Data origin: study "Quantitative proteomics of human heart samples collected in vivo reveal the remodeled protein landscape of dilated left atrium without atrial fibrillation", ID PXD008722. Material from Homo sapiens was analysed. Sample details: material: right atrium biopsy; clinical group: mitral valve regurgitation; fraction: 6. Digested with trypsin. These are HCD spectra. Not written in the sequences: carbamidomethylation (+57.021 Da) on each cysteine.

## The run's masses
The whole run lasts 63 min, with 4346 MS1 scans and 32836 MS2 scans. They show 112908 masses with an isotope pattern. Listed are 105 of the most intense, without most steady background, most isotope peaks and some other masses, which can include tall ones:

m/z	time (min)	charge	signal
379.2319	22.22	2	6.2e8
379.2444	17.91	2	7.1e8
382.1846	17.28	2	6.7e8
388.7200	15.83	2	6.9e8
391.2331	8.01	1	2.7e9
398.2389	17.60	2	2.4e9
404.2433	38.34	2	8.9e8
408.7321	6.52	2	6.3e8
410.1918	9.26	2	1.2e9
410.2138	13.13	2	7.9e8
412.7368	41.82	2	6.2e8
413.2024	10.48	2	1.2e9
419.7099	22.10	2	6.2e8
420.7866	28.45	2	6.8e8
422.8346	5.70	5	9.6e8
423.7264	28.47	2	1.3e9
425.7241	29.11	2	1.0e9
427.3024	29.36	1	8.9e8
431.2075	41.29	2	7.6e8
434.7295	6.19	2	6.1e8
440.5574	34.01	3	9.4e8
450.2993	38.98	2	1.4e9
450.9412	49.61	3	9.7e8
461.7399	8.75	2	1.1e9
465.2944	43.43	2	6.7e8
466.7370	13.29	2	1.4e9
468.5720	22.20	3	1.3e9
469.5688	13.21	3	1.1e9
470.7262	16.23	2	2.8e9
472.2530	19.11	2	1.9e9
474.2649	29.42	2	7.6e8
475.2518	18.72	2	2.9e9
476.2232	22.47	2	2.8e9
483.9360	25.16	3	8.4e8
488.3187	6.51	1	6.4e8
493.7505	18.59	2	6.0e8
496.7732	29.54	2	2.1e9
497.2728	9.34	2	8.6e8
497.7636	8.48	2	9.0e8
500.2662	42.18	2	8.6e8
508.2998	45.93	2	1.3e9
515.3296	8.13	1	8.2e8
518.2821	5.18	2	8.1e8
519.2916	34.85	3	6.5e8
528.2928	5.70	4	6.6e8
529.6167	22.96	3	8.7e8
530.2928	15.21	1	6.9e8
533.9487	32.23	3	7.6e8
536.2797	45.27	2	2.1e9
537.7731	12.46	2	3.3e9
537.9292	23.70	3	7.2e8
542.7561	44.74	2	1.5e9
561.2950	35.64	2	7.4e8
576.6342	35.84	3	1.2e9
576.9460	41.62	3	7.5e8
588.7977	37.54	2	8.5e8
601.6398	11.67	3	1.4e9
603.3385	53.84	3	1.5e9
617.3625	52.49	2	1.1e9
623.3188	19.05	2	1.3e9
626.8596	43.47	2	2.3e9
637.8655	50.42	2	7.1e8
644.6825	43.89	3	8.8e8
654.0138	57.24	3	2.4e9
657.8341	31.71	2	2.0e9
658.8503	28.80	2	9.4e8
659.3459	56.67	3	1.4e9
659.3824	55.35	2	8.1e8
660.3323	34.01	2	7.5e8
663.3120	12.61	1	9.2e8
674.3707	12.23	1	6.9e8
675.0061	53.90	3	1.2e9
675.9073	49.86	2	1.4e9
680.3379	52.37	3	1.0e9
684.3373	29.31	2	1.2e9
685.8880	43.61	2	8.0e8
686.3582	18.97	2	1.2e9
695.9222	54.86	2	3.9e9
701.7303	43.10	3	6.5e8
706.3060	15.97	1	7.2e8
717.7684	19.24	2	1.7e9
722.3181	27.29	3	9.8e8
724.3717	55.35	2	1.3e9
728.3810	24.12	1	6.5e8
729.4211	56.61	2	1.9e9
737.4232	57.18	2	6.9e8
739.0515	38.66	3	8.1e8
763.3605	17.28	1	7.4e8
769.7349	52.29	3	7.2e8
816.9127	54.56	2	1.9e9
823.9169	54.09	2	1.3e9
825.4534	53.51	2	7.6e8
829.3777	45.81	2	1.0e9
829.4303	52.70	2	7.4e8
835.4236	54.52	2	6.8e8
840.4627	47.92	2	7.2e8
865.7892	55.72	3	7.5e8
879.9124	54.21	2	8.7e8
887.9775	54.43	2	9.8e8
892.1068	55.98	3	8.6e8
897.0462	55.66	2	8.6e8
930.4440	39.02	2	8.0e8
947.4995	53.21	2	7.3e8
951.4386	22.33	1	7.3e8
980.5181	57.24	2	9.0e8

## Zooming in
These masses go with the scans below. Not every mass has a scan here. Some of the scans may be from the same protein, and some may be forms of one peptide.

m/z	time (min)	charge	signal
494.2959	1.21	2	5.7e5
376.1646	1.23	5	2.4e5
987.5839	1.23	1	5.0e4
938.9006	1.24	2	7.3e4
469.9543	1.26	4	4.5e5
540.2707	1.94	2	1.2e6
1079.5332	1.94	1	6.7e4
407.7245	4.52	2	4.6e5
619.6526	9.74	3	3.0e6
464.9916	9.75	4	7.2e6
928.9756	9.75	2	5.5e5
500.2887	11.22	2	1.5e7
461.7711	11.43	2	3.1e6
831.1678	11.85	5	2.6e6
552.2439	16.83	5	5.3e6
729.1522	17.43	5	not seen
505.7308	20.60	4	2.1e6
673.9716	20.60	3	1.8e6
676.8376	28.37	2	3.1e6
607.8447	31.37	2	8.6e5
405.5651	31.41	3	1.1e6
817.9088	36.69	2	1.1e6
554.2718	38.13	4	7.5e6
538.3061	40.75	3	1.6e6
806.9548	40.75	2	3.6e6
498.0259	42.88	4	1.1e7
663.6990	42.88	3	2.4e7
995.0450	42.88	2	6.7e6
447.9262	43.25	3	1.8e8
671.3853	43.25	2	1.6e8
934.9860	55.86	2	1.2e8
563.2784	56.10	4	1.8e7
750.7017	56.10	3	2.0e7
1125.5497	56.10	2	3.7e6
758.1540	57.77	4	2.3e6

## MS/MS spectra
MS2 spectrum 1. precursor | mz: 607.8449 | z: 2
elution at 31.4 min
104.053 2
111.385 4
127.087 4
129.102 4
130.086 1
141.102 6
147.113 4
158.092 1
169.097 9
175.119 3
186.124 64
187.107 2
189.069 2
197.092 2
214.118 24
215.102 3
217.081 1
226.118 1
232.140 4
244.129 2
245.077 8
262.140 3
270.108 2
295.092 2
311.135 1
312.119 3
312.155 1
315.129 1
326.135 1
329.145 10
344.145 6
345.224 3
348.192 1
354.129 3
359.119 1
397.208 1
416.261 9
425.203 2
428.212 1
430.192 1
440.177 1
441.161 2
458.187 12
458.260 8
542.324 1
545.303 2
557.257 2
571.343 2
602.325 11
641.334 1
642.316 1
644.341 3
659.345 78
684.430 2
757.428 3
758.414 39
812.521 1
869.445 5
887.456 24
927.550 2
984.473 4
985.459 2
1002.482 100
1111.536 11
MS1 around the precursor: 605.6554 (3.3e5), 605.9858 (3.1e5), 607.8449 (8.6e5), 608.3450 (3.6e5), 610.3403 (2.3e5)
Annotation:
458.260  y4
129.102  y1-18
147.113  y1
262.140  y2
757.428  b7
644.341  b6
189.069  b2
244.129  y2-18
571.343  y5
927.550  y8
104.053  imm(M)
684.430  y6
130.086  y1-17
812.521  y7
542.324  y10^2
Rank 1: MGVDKIIPVDK
Assignment confidence: 0.90
Protein: Microtubule-associated protein RP/EB family member 1 (MAPRE1, Q15691)

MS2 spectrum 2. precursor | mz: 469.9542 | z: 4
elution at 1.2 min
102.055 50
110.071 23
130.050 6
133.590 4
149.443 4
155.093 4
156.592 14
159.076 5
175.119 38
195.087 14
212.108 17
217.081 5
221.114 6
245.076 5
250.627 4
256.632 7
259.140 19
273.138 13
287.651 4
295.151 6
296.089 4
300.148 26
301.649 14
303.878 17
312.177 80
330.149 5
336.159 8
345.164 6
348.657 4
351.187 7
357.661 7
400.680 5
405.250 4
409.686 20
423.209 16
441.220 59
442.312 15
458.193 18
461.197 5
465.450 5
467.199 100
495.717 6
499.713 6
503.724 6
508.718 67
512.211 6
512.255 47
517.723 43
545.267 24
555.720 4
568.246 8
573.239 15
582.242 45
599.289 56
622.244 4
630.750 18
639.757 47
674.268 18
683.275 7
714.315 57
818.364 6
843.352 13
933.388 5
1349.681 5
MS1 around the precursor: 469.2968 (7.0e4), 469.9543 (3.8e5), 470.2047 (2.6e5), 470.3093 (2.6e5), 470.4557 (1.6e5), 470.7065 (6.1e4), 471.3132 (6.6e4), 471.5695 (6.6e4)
Annotation:
467.199  b9^2
312.177  y2
508.718  b10-18^2
441.220  y3
714.315  y6
599.289  y5
102.055  imm(E)
639.757  b12^2
512.255  y4
582.242  b11^2
517.723  b10^2
175.119  y1
300.148  y5^2
545.267  b5
110.071  imm(H)
409.686  b8^2
674.268  b13-18^2
630.750  b12-18^2
458.193  b9-18^2
212.108  y3-18^2
423.209  y3-18
573.239  b11-18^2
156.592  y2^2
301.649  b6^2
195.087  b2
843.352  y7
273.138  b5^2
336.159  b7-18^2
256.632  y4^2
683.275  b13^2
357.661  y6^2
351.187  b3
345.164  b7^2
221.114  y3^2
295.151  y2-17
818.364  b8
465.450  parent-18^4
933.388  b9
400.680  b8-18^2
217.081  int. SE
245.076  int. ED
159.076  int. SA
348.657  y6-18^2
Rank 1: GHRGHGSEDTEDSAEHR
Assignment confidence: 0.99
Protein: Sarcoplasmic reticulum histidine-rich calcium-binding protein (HRC, P23327)

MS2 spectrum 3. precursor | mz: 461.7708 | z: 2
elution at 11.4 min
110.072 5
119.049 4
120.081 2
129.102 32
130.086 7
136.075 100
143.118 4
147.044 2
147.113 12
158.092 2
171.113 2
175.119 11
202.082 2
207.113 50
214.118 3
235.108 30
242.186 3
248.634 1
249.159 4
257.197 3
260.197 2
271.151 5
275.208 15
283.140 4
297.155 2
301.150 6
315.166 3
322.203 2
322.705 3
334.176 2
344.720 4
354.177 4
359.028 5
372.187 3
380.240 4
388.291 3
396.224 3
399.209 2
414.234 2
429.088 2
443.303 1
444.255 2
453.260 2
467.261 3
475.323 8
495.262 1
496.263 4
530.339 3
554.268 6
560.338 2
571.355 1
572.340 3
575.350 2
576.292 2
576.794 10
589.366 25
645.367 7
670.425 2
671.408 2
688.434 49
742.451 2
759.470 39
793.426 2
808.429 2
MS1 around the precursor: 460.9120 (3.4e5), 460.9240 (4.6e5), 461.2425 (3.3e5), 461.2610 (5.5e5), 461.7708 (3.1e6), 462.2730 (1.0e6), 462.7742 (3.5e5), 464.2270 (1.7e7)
Annotation:
136.075  imm(Y)
207.113  a2
688.434  y6
759.470  y7
129.102  y1-18
235.108  b2
589.366  y5
275.208  y2
147.113  y1
475.323  y4
130.086  y1-17
301.150  int. VNS
344.720  y6^2
283.140  int. VNS-18
380.240  y7^2
143.118  int. AV-28
572.340  y5-17
315.166  int. NSI
257.197  y2-18
372.187  int. AVNS
214.118  int. VN
388.291  y3
242.186  int. IK
453.260  parent-17^2
297.155  int. NSI-18
671.408  y6-17
171.113  int. AV
202.082  int. NS
414.234  int. VNSI
334.176  b3
670.425  y6-18
742.451  y7-17
571.355  y5-18
Rank 1: YAVNSIKK
Assignment confidence: 0.99
Protein: Hepatocyte growth factor-regulated tyrosine kinase substrate (HGS, O14964)

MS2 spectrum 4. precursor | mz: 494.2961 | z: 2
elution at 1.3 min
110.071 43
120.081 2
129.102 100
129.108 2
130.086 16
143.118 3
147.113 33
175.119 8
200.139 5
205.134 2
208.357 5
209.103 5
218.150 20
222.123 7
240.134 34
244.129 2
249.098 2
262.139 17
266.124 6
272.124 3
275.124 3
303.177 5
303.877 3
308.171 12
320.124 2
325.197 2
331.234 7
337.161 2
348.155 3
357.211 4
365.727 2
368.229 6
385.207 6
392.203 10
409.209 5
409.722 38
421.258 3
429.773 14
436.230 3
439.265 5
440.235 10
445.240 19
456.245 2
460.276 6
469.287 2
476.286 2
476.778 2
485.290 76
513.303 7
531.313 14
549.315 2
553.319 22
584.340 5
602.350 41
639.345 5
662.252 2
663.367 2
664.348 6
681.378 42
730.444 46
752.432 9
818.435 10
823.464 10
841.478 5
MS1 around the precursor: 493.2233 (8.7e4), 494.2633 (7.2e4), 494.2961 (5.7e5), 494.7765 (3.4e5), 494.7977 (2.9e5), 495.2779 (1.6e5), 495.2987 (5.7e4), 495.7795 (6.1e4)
Annotation:
129.102  y1-18
485.290  parent-18^2
730.444  y7
602.350  y6
240.134  b2-18
147.113  y1
218.150  y2
130.086  y1-17
429.773  y8^2
531.313  y5
823.464  b8-18
752.432  b7-18
331.234  y3
513.303  y5-18
460.276  y4
368.229  b3-18
385.207  int. AAEL
584.340  y6-18
200.139  y2-18
841.478  b8
639.345  b6-18
439.265  b4-18
357.211  y7-17^2
421.258  y8-17^2
272.124  int. AAE
365.727  y7^2
Rank 1: EKKAAELAK
Assignment confidence: 0.99
Protein: NADH dehydrogenase [ubiquinone] 1 beta subcomplex subunit 7 (NDUFB7, P17568)
Likely also present: VAHQLHQR [z=2] - y1 175.119, y2 303.177, b3 308.171, b4 436.230, y3 440.235, b5 549.315, y4 553.319, y5 681.378, y6 818.435

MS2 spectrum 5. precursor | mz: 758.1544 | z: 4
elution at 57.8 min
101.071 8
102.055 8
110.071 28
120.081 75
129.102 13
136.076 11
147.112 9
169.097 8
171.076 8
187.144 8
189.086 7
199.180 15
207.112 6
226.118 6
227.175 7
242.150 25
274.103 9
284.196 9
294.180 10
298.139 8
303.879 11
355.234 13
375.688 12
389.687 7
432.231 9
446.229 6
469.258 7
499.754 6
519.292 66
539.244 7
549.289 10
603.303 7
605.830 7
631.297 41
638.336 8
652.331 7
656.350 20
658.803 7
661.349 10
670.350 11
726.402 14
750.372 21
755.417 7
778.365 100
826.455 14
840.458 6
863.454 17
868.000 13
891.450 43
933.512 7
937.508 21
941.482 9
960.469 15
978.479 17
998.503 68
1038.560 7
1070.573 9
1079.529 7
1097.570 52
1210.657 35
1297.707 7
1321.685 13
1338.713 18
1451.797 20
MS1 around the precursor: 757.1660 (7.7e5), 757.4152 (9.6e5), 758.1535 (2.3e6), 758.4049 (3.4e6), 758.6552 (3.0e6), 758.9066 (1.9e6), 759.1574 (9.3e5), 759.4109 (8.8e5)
Annotation:
778.365  b7
120.081  imm(F)
998.503  y9
519.292  y4
1097.570  y10
891.450  b8
631.297  b6
1210.657  y11
110.071  imm(H)
242.150  int. LQ
750.372  a7
656.350  y5
1451.797  y13
1338.713  y12
978.479  b9
863.454  a8
960.469  b9-18
199.180  int. LI-28
826.455  y7
726.402  y13^2
1321.685  y12-17
355.234  int. ILQ
129.102  y1-18
868.000  y16^2
549.289  y10^2
661.349  y12-17^2
294.180  y2
941.482  y8
274.103  int. SEG
147.112  y1
284.196  int. GLI
171.076  int. ST-18
102.055  imm(E)
101.071  imm(Q)
189.086  int. ST
389.687  b7^2
1079.529  b10
603.303  a6
755.417  y6
605.830  y11^2
227.175  int. LI
499.754  y9^2
226.118  int. PQ
446.229  b8^2
Rank 1: MRQSGAFLSTSEGLILQLVGDAVHPQFK
Assignment confidence: 0.99
Protein: Isochorismatase domain-containing protein 2 (ISOC2, Q96AB3)

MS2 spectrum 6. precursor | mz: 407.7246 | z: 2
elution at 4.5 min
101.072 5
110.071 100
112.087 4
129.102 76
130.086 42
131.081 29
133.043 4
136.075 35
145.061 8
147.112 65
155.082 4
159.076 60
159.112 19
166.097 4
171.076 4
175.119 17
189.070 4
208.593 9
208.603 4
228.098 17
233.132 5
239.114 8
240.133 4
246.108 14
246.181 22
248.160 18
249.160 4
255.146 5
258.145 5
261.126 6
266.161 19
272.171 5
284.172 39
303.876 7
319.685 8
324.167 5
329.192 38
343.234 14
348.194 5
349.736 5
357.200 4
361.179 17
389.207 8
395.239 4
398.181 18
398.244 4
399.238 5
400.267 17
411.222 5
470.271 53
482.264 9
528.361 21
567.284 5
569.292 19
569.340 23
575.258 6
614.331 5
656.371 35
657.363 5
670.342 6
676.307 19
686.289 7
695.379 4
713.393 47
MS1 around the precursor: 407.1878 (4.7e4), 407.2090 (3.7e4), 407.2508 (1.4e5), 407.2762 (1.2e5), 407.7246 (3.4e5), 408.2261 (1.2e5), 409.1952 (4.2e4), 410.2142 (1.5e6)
Annotation:
110.071  imm(H)
129.102  y1-18
147.112  y1
159.076  b2
470.271  y4
713.393  y7
130.086  y1-17
284.172  y2
656.371  y6
131.081  a2
569.340  y5
266.161  y2-18
228.098  b3-18
246.108  b3
319.685  y6-18^2
145.061  int. GS
324.167  int. SVH
348.194  y7-18^2
695.379  y7-18
357.200  y7^2
Rank 1: TGSVSVHK
Assignment confidence: 0.99
Protein: Serine/threonine-protein phosphatase 2A regulatory subunit B'' subunit beta (PPP2R3B, Q9Y5P8)

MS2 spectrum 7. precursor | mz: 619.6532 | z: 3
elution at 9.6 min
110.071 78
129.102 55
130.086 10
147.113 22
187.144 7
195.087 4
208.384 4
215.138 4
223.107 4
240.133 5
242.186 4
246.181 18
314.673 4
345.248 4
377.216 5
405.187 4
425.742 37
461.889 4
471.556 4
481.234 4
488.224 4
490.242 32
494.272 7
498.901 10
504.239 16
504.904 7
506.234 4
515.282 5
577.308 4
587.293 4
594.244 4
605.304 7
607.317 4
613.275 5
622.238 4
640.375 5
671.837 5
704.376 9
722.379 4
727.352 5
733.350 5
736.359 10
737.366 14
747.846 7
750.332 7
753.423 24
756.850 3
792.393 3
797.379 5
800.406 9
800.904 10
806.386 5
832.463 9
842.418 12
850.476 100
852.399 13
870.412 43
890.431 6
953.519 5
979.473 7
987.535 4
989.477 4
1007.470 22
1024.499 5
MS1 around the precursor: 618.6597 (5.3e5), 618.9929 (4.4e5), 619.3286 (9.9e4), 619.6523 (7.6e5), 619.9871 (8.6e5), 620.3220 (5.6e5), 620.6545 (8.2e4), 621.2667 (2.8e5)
Annotation:
850.476  y8
110.071  imm(H)
129.102  y1-18
870.412  b8
425.742  y8^2
753.423  y7
1007.470  b9
147.113  y1
246.181  y2
504.239  b9^2
852.399  b8-18
842.418  a8
800.904  y14^2 iso1
130.086  y1-17
736.359  y13^2
800.406  y14^2
832.463  y8-18
747.846  b14-18^2
979.473  a9
494.272  y9^2
605.304  int. PP(+15.99)GHTV
806.386  b15^2
377.216  y7^2
727.352  y13-18^2
640.375  y6
515.282  b5
240.133  b3-18
733.350  b7
797.379  b15-18^2
671.837  y12^2
987.535  y9
345.248  y3
405.187  int. HPP(+15.99)G
242.186  int. IK
607.317  int. P(+15.99)GHTVV
195.087  int. GH
215.138  y4-17^2
506.234  int. PP(+15.99)GHT
756.850  b14^2
Rank 1: GSIKEMSHHPP(+15.99)GHTVVK
Assignment confidence: 0.98
Protein: Sarcoplasmic reticulum histidine-rich calcium-binding protein (HRC, P23327)

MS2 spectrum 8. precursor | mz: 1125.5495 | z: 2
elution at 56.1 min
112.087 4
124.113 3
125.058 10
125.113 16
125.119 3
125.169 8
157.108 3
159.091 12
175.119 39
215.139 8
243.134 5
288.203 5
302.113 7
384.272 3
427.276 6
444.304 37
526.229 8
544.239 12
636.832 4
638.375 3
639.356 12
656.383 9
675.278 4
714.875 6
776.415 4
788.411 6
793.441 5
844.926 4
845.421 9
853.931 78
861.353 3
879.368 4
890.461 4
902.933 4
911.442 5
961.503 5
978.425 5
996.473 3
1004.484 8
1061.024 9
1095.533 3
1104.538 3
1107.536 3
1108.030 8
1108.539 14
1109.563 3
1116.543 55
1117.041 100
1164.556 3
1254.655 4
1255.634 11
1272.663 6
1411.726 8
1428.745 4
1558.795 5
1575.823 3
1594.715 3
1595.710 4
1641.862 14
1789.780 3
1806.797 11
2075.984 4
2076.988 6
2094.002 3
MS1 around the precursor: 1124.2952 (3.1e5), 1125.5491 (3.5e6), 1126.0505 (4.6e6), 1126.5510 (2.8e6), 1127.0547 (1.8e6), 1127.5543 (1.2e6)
Annotation:
1117.041  parent-17^2
853.931  y14^2
1116.543  parent-18^2
175.119  y1
444.304  y3
544.239  b4
159.091  imm(W)
639.356  y5-17
1255.634  y10-17
1806.797  b15
845.421  y14-17^2
656.383  y5
1061.024  y17^2
215.139  a2
1411.726  y12-17
526.229  b4-18
1004.484  y16^2
302.113  int. WD
427.276  y3-17
2076.988  b17 iso1
788.411  y13^2
714.875  y12^2
1272.663  y10
961.503  y8-17
1558.795  y13-17
911.442  y15^2
243.134  b2
793.441  y6
879.368  b7
890.461  y7-17
1595.710  b13 iso1
675.278  b5
1428.745  y12
2075.984  b17
844.926  y14-18^2
636.832  y10^2
776.415  y6-17
112.087  imm(R-17)
1254.655  y10-18
902.933  y15-17^2
861.353  b7-18
1594.715  b13
638.375  y5-18
1575.823  y13
1789.780  b15-17
157.108  y1-18
Rank 1: EIWDMFGVFFANHPDLRR
Assignment confidence: 0.99
Protein: NADH dehydrogenase [ubiquinone] iron-sulfur protein 3, mitochondrial (NDUFS3, O75489)

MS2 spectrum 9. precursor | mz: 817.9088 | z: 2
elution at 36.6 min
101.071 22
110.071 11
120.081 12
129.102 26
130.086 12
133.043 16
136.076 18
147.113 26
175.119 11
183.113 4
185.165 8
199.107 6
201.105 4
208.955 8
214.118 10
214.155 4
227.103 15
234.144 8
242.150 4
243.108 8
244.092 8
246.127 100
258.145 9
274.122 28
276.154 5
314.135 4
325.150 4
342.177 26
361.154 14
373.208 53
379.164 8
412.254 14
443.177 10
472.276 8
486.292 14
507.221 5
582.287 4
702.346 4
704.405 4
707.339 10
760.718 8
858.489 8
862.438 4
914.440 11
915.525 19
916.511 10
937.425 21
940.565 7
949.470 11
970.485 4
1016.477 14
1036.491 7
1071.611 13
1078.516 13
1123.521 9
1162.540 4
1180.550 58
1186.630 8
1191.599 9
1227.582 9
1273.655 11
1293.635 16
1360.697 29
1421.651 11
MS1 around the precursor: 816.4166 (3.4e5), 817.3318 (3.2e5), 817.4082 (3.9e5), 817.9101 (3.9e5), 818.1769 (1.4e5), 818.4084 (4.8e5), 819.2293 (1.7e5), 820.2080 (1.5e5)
Annotation:
246.127  a2
373.208  y3
1360.697  y14
274.122  b2
147.113  y1
129.102  y1-18
133.043  a1
227.103  int. PE
486.292  y4
361.154  b3
1071.611  y11
130.086  y1-17
1273.655  y13
214.118  int. GVG
258.145  y2-18
1186.630  y12
858.489  y8
199.107  int. PE-28
276.154  y2
Rank 1: CISSDGVGGTTLLPEK isolated at M+1
Assignment confidence: 0.99
Protein: Unconventional myosin-XVIIIb (MYO18B, Q8IUG5)

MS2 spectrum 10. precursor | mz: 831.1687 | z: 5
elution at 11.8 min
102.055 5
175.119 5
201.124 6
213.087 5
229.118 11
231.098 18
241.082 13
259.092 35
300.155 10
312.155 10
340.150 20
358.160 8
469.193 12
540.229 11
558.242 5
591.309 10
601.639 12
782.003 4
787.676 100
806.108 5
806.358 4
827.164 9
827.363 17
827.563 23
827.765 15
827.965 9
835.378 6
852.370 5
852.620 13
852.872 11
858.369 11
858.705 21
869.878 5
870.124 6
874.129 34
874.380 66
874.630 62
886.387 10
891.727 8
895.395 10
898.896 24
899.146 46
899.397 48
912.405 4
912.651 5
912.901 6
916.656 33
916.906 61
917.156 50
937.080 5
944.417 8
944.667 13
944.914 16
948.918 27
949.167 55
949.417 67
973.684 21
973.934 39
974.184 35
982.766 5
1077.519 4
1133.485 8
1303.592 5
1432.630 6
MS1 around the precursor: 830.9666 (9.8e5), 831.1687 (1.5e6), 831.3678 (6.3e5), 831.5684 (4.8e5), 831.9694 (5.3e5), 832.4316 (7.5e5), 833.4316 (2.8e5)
Annotation:
787.676  y19^3
259.092  b2
827.563  parent-17^5 iso1
858.705  y21^3 iso1
340.150  b3-18
231.098  a2
827.363  parent-17^5
827.765  parent-17^5 iso2
241.082  b2-18
469.193  b4-18
858.369  y21^3
540.229  y9^2
591.309  y5
312.155  int. VPD
886.387  b16-18^2
300.155  int. VEA
895.395  b16^2
827.965  parent-17^5 iso3
827.164  parent-18^5
358.160  b3
835.378  y7
982.766  y24^3
175.119  y1
102.055  a1
937.080  y23^3
558.242  b5
Rank 1: EEVEAVSGEHHHHVPDHRHQGHRDEEEDEDVSTER isolated at M+2
Assignment confidence: 0.90
Protein: Sarcoplasmic reticulum histidine-rich calcium-binding protein (HRC, P23327)

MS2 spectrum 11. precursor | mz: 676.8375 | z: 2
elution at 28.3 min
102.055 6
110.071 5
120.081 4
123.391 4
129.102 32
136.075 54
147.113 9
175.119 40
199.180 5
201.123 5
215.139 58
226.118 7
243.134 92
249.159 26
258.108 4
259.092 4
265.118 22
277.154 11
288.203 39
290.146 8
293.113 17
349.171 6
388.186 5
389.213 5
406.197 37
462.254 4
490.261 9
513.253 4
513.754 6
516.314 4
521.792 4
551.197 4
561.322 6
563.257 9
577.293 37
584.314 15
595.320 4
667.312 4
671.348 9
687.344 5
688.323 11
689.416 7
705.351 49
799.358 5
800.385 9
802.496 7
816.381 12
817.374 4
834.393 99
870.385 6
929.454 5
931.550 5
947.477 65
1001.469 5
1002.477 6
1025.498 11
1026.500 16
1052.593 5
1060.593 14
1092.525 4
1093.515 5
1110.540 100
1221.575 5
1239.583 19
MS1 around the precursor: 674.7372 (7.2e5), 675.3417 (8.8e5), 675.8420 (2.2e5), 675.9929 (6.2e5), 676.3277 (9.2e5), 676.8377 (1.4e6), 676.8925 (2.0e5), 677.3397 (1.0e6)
Annotation:
1110.540  y9
834.393  y7
243.134  b2
947.477  y8
215.139  a2
136.075  imm(Y)
705.351  y6
175.119  y1
577.293  y5
406.197  b3
249.159  int. YL-28
265.118  int. EY-28
1239.583  y10
293.113  int. EY
816.381  y7-18
688.323  y6-17
277.154  int. YL
490.261  y4
290.146  y2
102.055  imm(E)
687.344  y6-18
1221.575  y10-18
389.213  y3
388.186  b3-18
1093.515  y9-17
201.123  int. TV
817.374  y7-17
1092.525  y9-18
258.108  int. EQ
Rank 1: IEYLEQSTVDR
Assignment confidence: 0.99
Protein: Unconventional myosin-XVIIIb (MYO18B, Q8IUG5)

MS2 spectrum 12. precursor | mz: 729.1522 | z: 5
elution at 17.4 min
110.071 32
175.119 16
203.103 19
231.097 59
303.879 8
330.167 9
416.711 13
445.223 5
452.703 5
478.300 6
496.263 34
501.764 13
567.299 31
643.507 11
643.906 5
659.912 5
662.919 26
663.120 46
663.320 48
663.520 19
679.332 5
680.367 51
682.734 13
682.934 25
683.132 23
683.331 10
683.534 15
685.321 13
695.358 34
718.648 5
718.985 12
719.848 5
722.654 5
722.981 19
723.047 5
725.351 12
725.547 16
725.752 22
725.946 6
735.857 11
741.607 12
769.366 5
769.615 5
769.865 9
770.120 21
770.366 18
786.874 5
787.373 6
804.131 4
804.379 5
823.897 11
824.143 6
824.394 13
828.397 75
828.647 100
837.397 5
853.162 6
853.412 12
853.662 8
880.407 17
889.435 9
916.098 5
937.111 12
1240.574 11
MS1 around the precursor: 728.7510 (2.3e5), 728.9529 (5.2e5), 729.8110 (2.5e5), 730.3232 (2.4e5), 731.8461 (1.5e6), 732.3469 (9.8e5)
Annotation:
231.097  b2
663.320  y28^5 iso2
663.120  y28^5 iso1
695.358  y6
496.263  y4
110.071  imm(H)
567.299  y5
662.919  y28^5
682.934  y29^5 iso1
683.132  y29^5 iso2
725.752  parent-17^5 iso2
663.520  y28^5 iso3
203.103  a2
175.119  y1
725.547  parent-17^5 iso1
682.734  y29^5
501.764  y9^2
416.711  y7^2
824.394  y15^2 iso1
725.351  parent-17^5
823.897  y15^2
683.331  b6-18
330.167  b3
889.435  y8
725.946  parent-17^5 iso3
445.223  y8^2
Rank 1: TEVPHHHHHRVPREEDEEVSAELGHQAPSHR isolated at M+2
Assignment confidence: 0.90
Protein: Sarcoplasmic reticulum histidine-rich calcium-binding protein (HRC, P23327)

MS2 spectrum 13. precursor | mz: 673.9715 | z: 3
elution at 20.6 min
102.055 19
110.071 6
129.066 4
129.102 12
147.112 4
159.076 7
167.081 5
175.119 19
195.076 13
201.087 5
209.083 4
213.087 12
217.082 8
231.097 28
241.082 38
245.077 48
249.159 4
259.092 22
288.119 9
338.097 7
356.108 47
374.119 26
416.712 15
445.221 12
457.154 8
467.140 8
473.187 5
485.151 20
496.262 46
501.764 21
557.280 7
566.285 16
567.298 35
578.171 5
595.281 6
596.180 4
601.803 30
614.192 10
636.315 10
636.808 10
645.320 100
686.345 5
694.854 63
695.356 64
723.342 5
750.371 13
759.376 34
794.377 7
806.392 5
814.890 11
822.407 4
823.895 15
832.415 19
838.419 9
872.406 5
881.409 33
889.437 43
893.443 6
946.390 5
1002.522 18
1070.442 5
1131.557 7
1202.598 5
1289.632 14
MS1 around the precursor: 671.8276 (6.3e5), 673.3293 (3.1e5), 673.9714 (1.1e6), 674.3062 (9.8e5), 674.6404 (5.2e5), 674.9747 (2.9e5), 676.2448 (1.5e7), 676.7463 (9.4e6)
Annotation:
645.320  y12^2
695.356  y6
694.854  y13^2
245.077  int. ED
356.108  b3-18
496.262  y4
889.437  y8
241.082  b2-18
567.298  y5
759.376  y14^2
881.409  y16^2
601.803  y11^2
231.097  a2
374.119  b3
259.092  b2
501.764  y9^2
485.151  b4-18
832.415  y7
175.119  y1
102.055  a1
1002.522  y9
566.285  y10^2
823.895  y15^2
416.712  y7^2
1289.632  y12
750.371  y14-18^2
445.221  y8^2
814.890  y15-18^2
614.192  b5-18
636.315  y12-18^2
636.808  y12-17^2
288.119  int. SAE
217.082  int. ED-28
557.280  y10-18^2
1131.557  y10
159.076  int. SA
110.071  imm(H)
1202.598  y11
872.406  y8-17
473.187  int. DEEV
686.345  y13-17^2
201.087  int. AE
Rank 1: EEDEEVSAELGHQAPSHR
Assignment confidence: 0.99
Protein: Sarcoplasmic reticulum histidine-rich calcium-binding protein (HRC, P23327)

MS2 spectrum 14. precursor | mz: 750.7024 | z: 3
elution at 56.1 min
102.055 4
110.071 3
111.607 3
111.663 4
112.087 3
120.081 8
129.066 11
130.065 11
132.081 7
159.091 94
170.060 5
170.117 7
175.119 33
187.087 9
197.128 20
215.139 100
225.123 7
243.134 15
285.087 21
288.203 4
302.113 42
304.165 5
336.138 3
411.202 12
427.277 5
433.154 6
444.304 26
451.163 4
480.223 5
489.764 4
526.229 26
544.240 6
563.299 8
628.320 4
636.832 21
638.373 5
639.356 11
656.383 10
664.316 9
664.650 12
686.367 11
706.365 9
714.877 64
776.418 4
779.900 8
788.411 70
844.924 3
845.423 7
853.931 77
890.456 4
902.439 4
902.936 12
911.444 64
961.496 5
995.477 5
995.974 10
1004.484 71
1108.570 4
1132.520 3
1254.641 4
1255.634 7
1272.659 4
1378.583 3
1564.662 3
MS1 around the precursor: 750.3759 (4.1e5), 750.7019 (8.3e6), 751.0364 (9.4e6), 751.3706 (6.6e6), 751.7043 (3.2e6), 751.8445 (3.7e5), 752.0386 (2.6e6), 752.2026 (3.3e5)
The same neutral mass as scan 8, at another charge and at about the same time. The peaks in common include that scan's y5, y10, y10^2, y12^2, y13^2, y14^2, y15^2 and y16^2.
Annotation:
215.139  a2
159.091  imm(W)
853.931  y14^2
1004.484  y16^2
788.411  y13^2
714.877  y12^2
911.444  y15^2
302.113  int. WD
175.119  y1
526.229  b4-18
444.304  y3
636.832  y10^2
243.134  b2
411.202  b3-18
902.936  y15-17^2
639.356  y5-17
686.367  y11^2
995.974  y16-17^2
656.383  y5
706.365  y12-17^2
120.081  imm(F)
563.299  y9^2
779.900  y13-17^2
845.423  y14-17^2
225.123  b2-18
1255.634  y10-17
433.154  int. WDM
544.240  b4
961.496  y8-17
304.165  int. FGV
480.223  int. FFAN
995.477  y16-18^2
638.373  y5-18
427.277  y3-17
1108.570  y9-17
628.320  y10-17^2
902.439  y15-18^2
890.456  y7-17
102.055  a1
1254.641  y10-18
451.163  int. DMFG
489.764  y8^2
776.418  y6-17
1272.659  y10
112.087  imm(R-17)
336.138  int. MFG
110.071  imm(H)
844.924  y14-18^2
Rank 1: EIWDMFGVFFANHPDLRR
Assignment confidence: 0.99
Protein: NADH dehydrogenase [ubiquinone] iron-sulfur protein 3, mitochondrial (NDUFS3, O75489)

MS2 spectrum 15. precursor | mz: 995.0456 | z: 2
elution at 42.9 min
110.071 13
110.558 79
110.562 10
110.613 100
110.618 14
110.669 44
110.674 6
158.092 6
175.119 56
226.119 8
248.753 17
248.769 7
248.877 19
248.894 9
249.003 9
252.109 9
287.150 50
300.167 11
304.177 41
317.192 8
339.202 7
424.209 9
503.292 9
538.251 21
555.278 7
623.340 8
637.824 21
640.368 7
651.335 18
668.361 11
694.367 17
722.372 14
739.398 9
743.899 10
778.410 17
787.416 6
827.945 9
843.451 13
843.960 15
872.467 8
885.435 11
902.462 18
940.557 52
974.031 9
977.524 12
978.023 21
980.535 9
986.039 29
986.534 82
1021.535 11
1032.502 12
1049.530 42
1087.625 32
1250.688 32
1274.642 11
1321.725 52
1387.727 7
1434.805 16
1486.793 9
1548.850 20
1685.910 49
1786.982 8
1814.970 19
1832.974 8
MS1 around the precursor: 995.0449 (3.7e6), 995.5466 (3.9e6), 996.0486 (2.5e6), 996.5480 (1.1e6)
Annotation:
986.534  parent-17^2
175.119  y1
1321.725  y12
940.557  y9
287.150  b2-17
1685.910  y15
1049.530  b8
304.177  b2
1250.688  y11
1087.625  y10
986.039  parent-18^2
538.251  b4-17
637.824  b10^2
1548.850  y14
1814.970  b16
902.462  b7
651.335  b5-17
778.410  b13-18^2
694.367  b11^2
1434.805  y13
843.960  y15^2 iso1
722.372  b6-17
110.071  imm(H)
843.451  y15^2
1032.502  b8-17
300.167  y3-17
668.361  b5
1274.642  b10
1021.535  a8
885.435  b7-17
743.899  b12^2
252.109  int. HN
739.398  b6
1486.793  b12
503.292  y5
424.209  b3-17
827.945  b14-18^2
226.119  int. PQ
317.192  y3
1786.982  a16
872.467  b15^2
555.278  b4
1387.727  b11
339.202  int. PQI
640.368  a5
158.092  y1-17
787.416  b13^2
Rank 1: FRHNIAYFPQIVSVAAR
Assignment confidence: 0.99
Protein: Isochorismatase domain-containing protein 2 (ISOC2, Q96AB3)

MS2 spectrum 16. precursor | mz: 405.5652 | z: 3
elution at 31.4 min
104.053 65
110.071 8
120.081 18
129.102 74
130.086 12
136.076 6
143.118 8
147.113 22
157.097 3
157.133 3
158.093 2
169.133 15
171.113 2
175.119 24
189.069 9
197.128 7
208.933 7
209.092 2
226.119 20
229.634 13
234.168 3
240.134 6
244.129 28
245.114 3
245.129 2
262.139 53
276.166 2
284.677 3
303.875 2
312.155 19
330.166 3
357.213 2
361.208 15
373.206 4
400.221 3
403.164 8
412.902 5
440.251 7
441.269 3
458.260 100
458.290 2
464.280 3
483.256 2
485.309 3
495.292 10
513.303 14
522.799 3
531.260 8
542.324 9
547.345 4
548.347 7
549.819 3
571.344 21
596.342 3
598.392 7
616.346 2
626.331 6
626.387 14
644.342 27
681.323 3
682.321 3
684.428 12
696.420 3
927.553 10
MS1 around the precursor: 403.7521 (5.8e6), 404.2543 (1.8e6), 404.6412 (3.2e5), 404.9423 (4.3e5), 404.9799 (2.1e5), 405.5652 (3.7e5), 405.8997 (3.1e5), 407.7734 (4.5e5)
The same neutral mass as scan 1, in a different charge state and at about the same time. Recurring here: scan 1's b6, y1, y2, y4, y5, y6, y8 and y10^2.
Annotation:
458.260  y4
129.102  y1-18
104.053  imm(M)
262.139  y2
244.129  y2-18
644.342  b6
147.113  y1
571.344  y5
312.155  int. PVD
361.208  y3
169.133  int. PV-28
229.634  y4^2
684.428  y6
130.086  y1-17
927.553  y8
189.069  b2
542.324  y10^2
531.260  b5
403.164  b4
197.128  int. PV
440.251  y4-18
626.331  b6-18
157.097  int. GV
245.114  y2-17
400.221  int. GVDK
464.280  y8^2
616.346  a6
245.129  y2-18 iso1
357.213  int. DKI
Rank 1: MGVDKIIPVDK
Assignment confidence: 0.99
Protein: Microtubule-associated protein RP/EB family member 1 (MAPRE1, Q15691)

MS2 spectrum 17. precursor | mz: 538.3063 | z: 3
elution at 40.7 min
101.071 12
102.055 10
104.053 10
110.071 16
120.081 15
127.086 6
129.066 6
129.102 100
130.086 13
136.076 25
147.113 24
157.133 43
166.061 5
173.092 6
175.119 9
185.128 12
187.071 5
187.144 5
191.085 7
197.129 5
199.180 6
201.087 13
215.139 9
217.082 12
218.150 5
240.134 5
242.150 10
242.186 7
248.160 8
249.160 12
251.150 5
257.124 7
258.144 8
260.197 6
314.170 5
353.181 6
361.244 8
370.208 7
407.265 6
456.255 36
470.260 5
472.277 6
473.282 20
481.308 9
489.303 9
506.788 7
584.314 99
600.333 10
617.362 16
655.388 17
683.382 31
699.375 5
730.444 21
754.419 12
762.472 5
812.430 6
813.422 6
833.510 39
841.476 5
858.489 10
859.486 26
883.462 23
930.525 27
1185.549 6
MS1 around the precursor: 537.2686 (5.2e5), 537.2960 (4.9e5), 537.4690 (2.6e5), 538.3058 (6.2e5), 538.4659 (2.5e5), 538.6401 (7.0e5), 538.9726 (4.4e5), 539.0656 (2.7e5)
Annotation:
129.102  y1-18
584.314  b5
157.133  int. LA-28
456.255  b4
683.382  b6
930.525  y8
859.486  y7
147.113  y1
883.462  b8
730.444  y6
655.388  a6
617.362  y5
130.086  y1-17
201.087  int. AE
101.071  imm(Q)
185.128  int. LA
754.419  b7
600.333  y5-17
102.055  imm(E)
242.150  int. IQ
489.303  y4
215.139  int. LT
248.160  y2
361.244  y3
257.124  int. QQ
506.788  y9-17^2
370.208  int. IQQ
472.277  y4-17
173.092  int. AE-28
127.086  b2-17^2
187.144  int. LT-28
314.170  int. AEI
197.129  int. LT-18
841.476  y7-18
187.071  int. AD
Rank 1: RLADQVAEIQQLTK
Assignment confidence: 0.99
Protein: Rho guanine nucleotide exchange factor 10-like protein (ARHGEF10L, Q9HCE6)

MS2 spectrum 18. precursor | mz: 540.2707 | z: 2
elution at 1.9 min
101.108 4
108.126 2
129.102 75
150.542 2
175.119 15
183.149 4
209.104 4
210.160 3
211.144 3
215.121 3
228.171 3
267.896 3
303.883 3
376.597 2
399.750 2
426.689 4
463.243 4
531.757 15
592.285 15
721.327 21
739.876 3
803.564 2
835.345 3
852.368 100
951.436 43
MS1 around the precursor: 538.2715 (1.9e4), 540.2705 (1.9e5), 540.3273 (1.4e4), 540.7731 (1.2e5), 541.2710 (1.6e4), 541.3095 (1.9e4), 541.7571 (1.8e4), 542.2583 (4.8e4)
Annotation:
852.368  y6
951.436  y7
721.327  y5
531.757  parent-17^2
175.119  y1
592.285  y4
426.689  y6^2
463.243  y3
101.108  a1
211.144  b2-17
228.171  b2
835.345  y6-17
210.160  b2-18
Rank 1: KVMEECKR
Assignment confidence: 0.99
Protein: Vesicle-associated membrane protein-associated protein B/C (VAPB, O95292)

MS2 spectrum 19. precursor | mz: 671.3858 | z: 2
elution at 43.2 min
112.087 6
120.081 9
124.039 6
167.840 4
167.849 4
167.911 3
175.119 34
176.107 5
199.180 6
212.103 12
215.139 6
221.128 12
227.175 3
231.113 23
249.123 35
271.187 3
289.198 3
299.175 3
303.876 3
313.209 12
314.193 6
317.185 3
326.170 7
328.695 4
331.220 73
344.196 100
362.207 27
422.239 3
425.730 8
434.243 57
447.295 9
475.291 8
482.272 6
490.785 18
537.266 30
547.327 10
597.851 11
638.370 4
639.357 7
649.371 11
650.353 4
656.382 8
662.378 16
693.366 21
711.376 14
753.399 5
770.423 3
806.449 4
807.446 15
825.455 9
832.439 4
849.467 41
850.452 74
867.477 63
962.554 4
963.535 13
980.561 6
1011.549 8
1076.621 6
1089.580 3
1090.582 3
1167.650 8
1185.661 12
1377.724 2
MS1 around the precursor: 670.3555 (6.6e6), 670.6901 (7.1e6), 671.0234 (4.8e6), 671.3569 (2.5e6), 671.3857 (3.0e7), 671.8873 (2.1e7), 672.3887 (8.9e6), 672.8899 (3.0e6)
Annotation:
344.196  b3-18
850.452  y7-17
331.220  y2
867.477  y7
434.243  y7^2
849.467  y7-18
249.123  b2
175.119  y1
537.266  int. PNPLD
362.207  b3
231.113  b2-18
693.366  int. PNPLDR
490.785  y8^2
662.378  parent-18^2
963.535  y8-17
313.209  y2-18
212.103  int. PN
221.128  a2
597.851  y10^2
547.327  y9^2
120.081  imm(F)
447.295  a4
1011.549  b9
425.730  y7-17^2
656.382  y5
475.291  b4
1167.650  b10
639.357  y5-17
326.170  int. PLD
1076.621  y9-17
199.180  int. II-28
215.139  int. TI
112.087  imm(R-17)
314.193  y2-17
980.561  y8
482.272  y8-17^2
753.399  y6-17
962.554  y8-18
638.370  y5-18
328.695  y5^2
227.175  int. II
770.423  y6
422.239  int. IPNP
Rank 1: FTIIPNPLDRR
Assignment confidence: 0.99
Protein: Sarcoplasmic reticulum histidine-rich calcium-binding protein (HRC, P23327)

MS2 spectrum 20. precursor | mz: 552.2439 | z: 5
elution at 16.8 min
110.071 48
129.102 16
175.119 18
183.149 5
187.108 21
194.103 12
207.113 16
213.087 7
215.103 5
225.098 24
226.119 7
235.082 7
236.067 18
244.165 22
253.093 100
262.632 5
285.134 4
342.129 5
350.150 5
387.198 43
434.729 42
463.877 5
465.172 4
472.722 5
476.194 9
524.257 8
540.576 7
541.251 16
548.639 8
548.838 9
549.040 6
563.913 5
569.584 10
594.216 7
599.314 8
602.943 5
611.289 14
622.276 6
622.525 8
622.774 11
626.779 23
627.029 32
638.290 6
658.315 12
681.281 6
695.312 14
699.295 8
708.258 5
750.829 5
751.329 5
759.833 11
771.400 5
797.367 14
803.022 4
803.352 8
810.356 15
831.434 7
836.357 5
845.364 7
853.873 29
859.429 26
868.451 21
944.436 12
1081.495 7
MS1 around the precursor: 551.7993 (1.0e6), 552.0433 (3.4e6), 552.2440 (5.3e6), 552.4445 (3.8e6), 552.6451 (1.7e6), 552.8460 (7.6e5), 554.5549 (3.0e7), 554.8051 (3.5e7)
Annotation:
253.093  b2
110.071  imm(H)
387.198  y3
853.873  y14^2
225.098  a2
187.108  int. VS
175.119  y1
541.251  y8^2
810.356  y13^2
797.367  y6
611.289  y5
695.312  y11^2
944.436  y7
194.103  y3^2
759.833  y12^2
569.584  y14^3
548.838  parent-17^5 iso1
476.194  b8^2
803.352  y20^3 iso1
548.639  parent-17^5
524.257  y4
699.295  int. PDENKD
213.087  int. PD
1081.495  y8
594.216  b5
235.082  b2-18
845.364  y14-17^2
540.576  y13^3
549.040  parent-17^5 iso2
638.290  y10^2
751.329  y12-18^2 iso1
708.258  b6
463.877  y11^3
342.129  int. PDE
750.829  y12-18^2
215.103  int. DV
836.357  b7
472.722  y7^2
262.632  y4^2
285.134  int. HF
803.022  y20^3
465.172  b4
Rank 1: DHPDENKDVSTENGHHFWSHPDR isolated at M+1
Assignment confidence: 0.99
Protein: Sarcoplasmic reticulum histidine-rich calcium-binding protein (HRC, P23327)

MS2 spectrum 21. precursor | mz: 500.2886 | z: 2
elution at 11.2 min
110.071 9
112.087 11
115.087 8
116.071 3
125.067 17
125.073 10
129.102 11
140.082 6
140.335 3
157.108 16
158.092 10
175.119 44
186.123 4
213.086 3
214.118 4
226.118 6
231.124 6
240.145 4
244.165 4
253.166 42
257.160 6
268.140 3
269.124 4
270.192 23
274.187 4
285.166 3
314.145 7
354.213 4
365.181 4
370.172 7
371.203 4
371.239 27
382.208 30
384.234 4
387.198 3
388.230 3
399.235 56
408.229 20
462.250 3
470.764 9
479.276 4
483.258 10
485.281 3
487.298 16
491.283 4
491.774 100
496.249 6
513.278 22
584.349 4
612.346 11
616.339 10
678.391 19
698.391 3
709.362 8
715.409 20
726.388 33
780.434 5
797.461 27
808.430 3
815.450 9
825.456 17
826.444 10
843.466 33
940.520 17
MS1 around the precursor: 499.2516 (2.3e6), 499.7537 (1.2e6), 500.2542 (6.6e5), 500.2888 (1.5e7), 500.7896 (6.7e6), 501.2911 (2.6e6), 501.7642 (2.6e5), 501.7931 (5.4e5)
Annotation:
491.774  parent-17^2
175.119  y1
843.466  y7
726.388  b6
797.461  a7
513.278  b4
715.409  y6
825.456  b7
487.298  y4
157.108  y1-18
612.346  b5
112.087  imm(R-17)
158.092  y1-17
616.339  y5
826.444  y7-17
709.362  b6-17
496.249  b4-17
257.160  y2-17
384.234  b3
491.283  parent-18^2
371.203  y3-17
274.187  y2
214.118  int. VN
584.349  a5
186.123  int. VN-28
808.430  b7-17
698.391  a6
268.140  b2-17
285.166  b2
485.281  a4
388.230  y3
Rank 1: RQVEVNVR
Assignment confidence: 0.99
Protein: Hepatocyte growth factor-regulated tyrosine kinase substrate (HGS, O14964)

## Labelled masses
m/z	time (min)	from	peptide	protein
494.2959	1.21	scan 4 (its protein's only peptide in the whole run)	EKKAAELAK	NDUFB7 (rests on one peptide)
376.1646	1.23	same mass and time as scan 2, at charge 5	GHRGHGSEDTEDSAEHR	HRC
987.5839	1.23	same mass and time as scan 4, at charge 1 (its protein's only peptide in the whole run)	EKKAAELAK	NDUFB7 (rests on one peptide)
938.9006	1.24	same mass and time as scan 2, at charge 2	GHRGHGSEDTEDSAEHR	HRC
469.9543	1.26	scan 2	GHRGHGSEDTEDSAEHR	HRC
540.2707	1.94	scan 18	KVMEECKR	VAPB
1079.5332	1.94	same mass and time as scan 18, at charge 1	KVMEECKR	VAPB
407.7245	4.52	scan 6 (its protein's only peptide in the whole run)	TGSVSVHK	PPP2R3B (rests on one peptide)
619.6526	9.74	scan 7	GSIKEMSHHPP(+15.99)GHTVVK	HRC
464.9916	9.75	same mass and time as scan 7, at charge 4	GSIKEMSHHPP(+15.99)GHTVVK	HRC
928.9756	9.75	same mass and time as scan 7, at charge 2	GSIKEMSHHPP(+15.99)GHTVVK	HRC
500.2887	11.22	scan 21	RQVEVNVR	HGS
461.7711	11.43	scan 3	YAVNSIKK	HGS
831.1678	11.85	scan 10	EEVEAVSGEHHHHVPDHRHQGHRDEEEDEDVSTER isolated at M+2	HRC
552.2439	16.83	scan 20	DHPDENKDVSTENGHHFWSHPDR isolated at M+1	HRC
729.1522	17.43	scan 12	TEVPHHHHHRVPREEDEEVSAELGHQAPSHR isolated at M+2	HRC
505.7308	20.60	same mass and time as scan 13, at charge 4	EEDEEVSAELGHQAPSHR	HRC
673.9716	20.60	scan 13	EEDEEVSAELGHQAPSHR	HRC
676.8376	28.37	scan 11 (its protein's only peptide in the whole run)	IEYLEQSTVDR	MYO18B (rests on one peptide)
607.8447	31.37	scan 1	MGVDKIIPVDK	MAPRE1
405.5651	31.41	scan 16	MGVDKIIPVDK	MAPRE1
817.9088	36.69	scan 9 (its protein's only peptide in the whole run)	CISSDGVGGTTLLPEK isolated at M+1	MYO18B (rests on one peptide)
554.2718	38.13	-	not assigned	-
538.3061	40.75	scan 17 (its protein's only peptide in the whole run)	RLADQVAEIQQLTK	ARHGEF10L (rests on one peptide)
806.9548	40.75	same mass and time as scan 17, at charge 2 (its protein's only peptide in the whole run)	RLADQVAEIQQLTK	ARHGEF10L (rests on one peptide)
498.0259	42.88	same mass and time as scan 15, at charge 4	FRHNIAYFPQIVSVAAR	ISOC2
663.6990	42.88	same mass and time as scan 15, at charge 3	FRHNIAYFPQIVSVAAR	ISOC2
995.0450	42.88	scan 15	FRHNIAYFPQIVSVAAR	ISOC2
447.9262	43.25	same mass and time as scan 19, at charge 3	FTIIPNPLDRR	HRC
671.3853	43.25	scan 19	FTIIPNPLDRR	HRC
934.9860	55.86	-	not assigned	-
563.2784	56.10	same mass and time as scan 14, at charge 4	EIWDMFGVFFANHPDLRR	NDUFS3
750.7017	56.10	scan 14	EIWDMFGVFFANHPDLRR	NDUFS3
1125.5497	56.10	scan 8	EIWDMFGVFFANHPDLRR	NDUFS3
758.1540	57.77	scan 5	MRQSGAFLSTSEGLILQLVGDAVHPQFK	ISOC2

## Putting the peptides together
- Scans 2, 7, 10, 12, 13, 19 and 20: 7 peptides of Sarcoplasmic reticulum histidine-rich calcium-binding protein (HRC, P23327). These scans cover residues 66-88, 133-149, 327-361, 412-442, 456-472 and 584-594 of its 699 residues.
- Scans 3 and 21: 2 peptides of Hepatocyte growth factor-regulated tyrosine kinase substrate (HGS, O14964). These scans cover residues 44-51 and 98-105 of its 777 residues.
- Scans 5 and 15: 2 peptides of Isochorismatase domain-containing protein 2 (ISOC2, Q96AB3). These scans cover residues 27-43 and 151-178 of its 205 residues.
- Scans 9 and 11: 2 peptides of Unconventional myosin-XVIIIb (MYO18B, Q8IUG5). These scans cover residues 1952-1962 and 2328-2343 of its 2567 residues.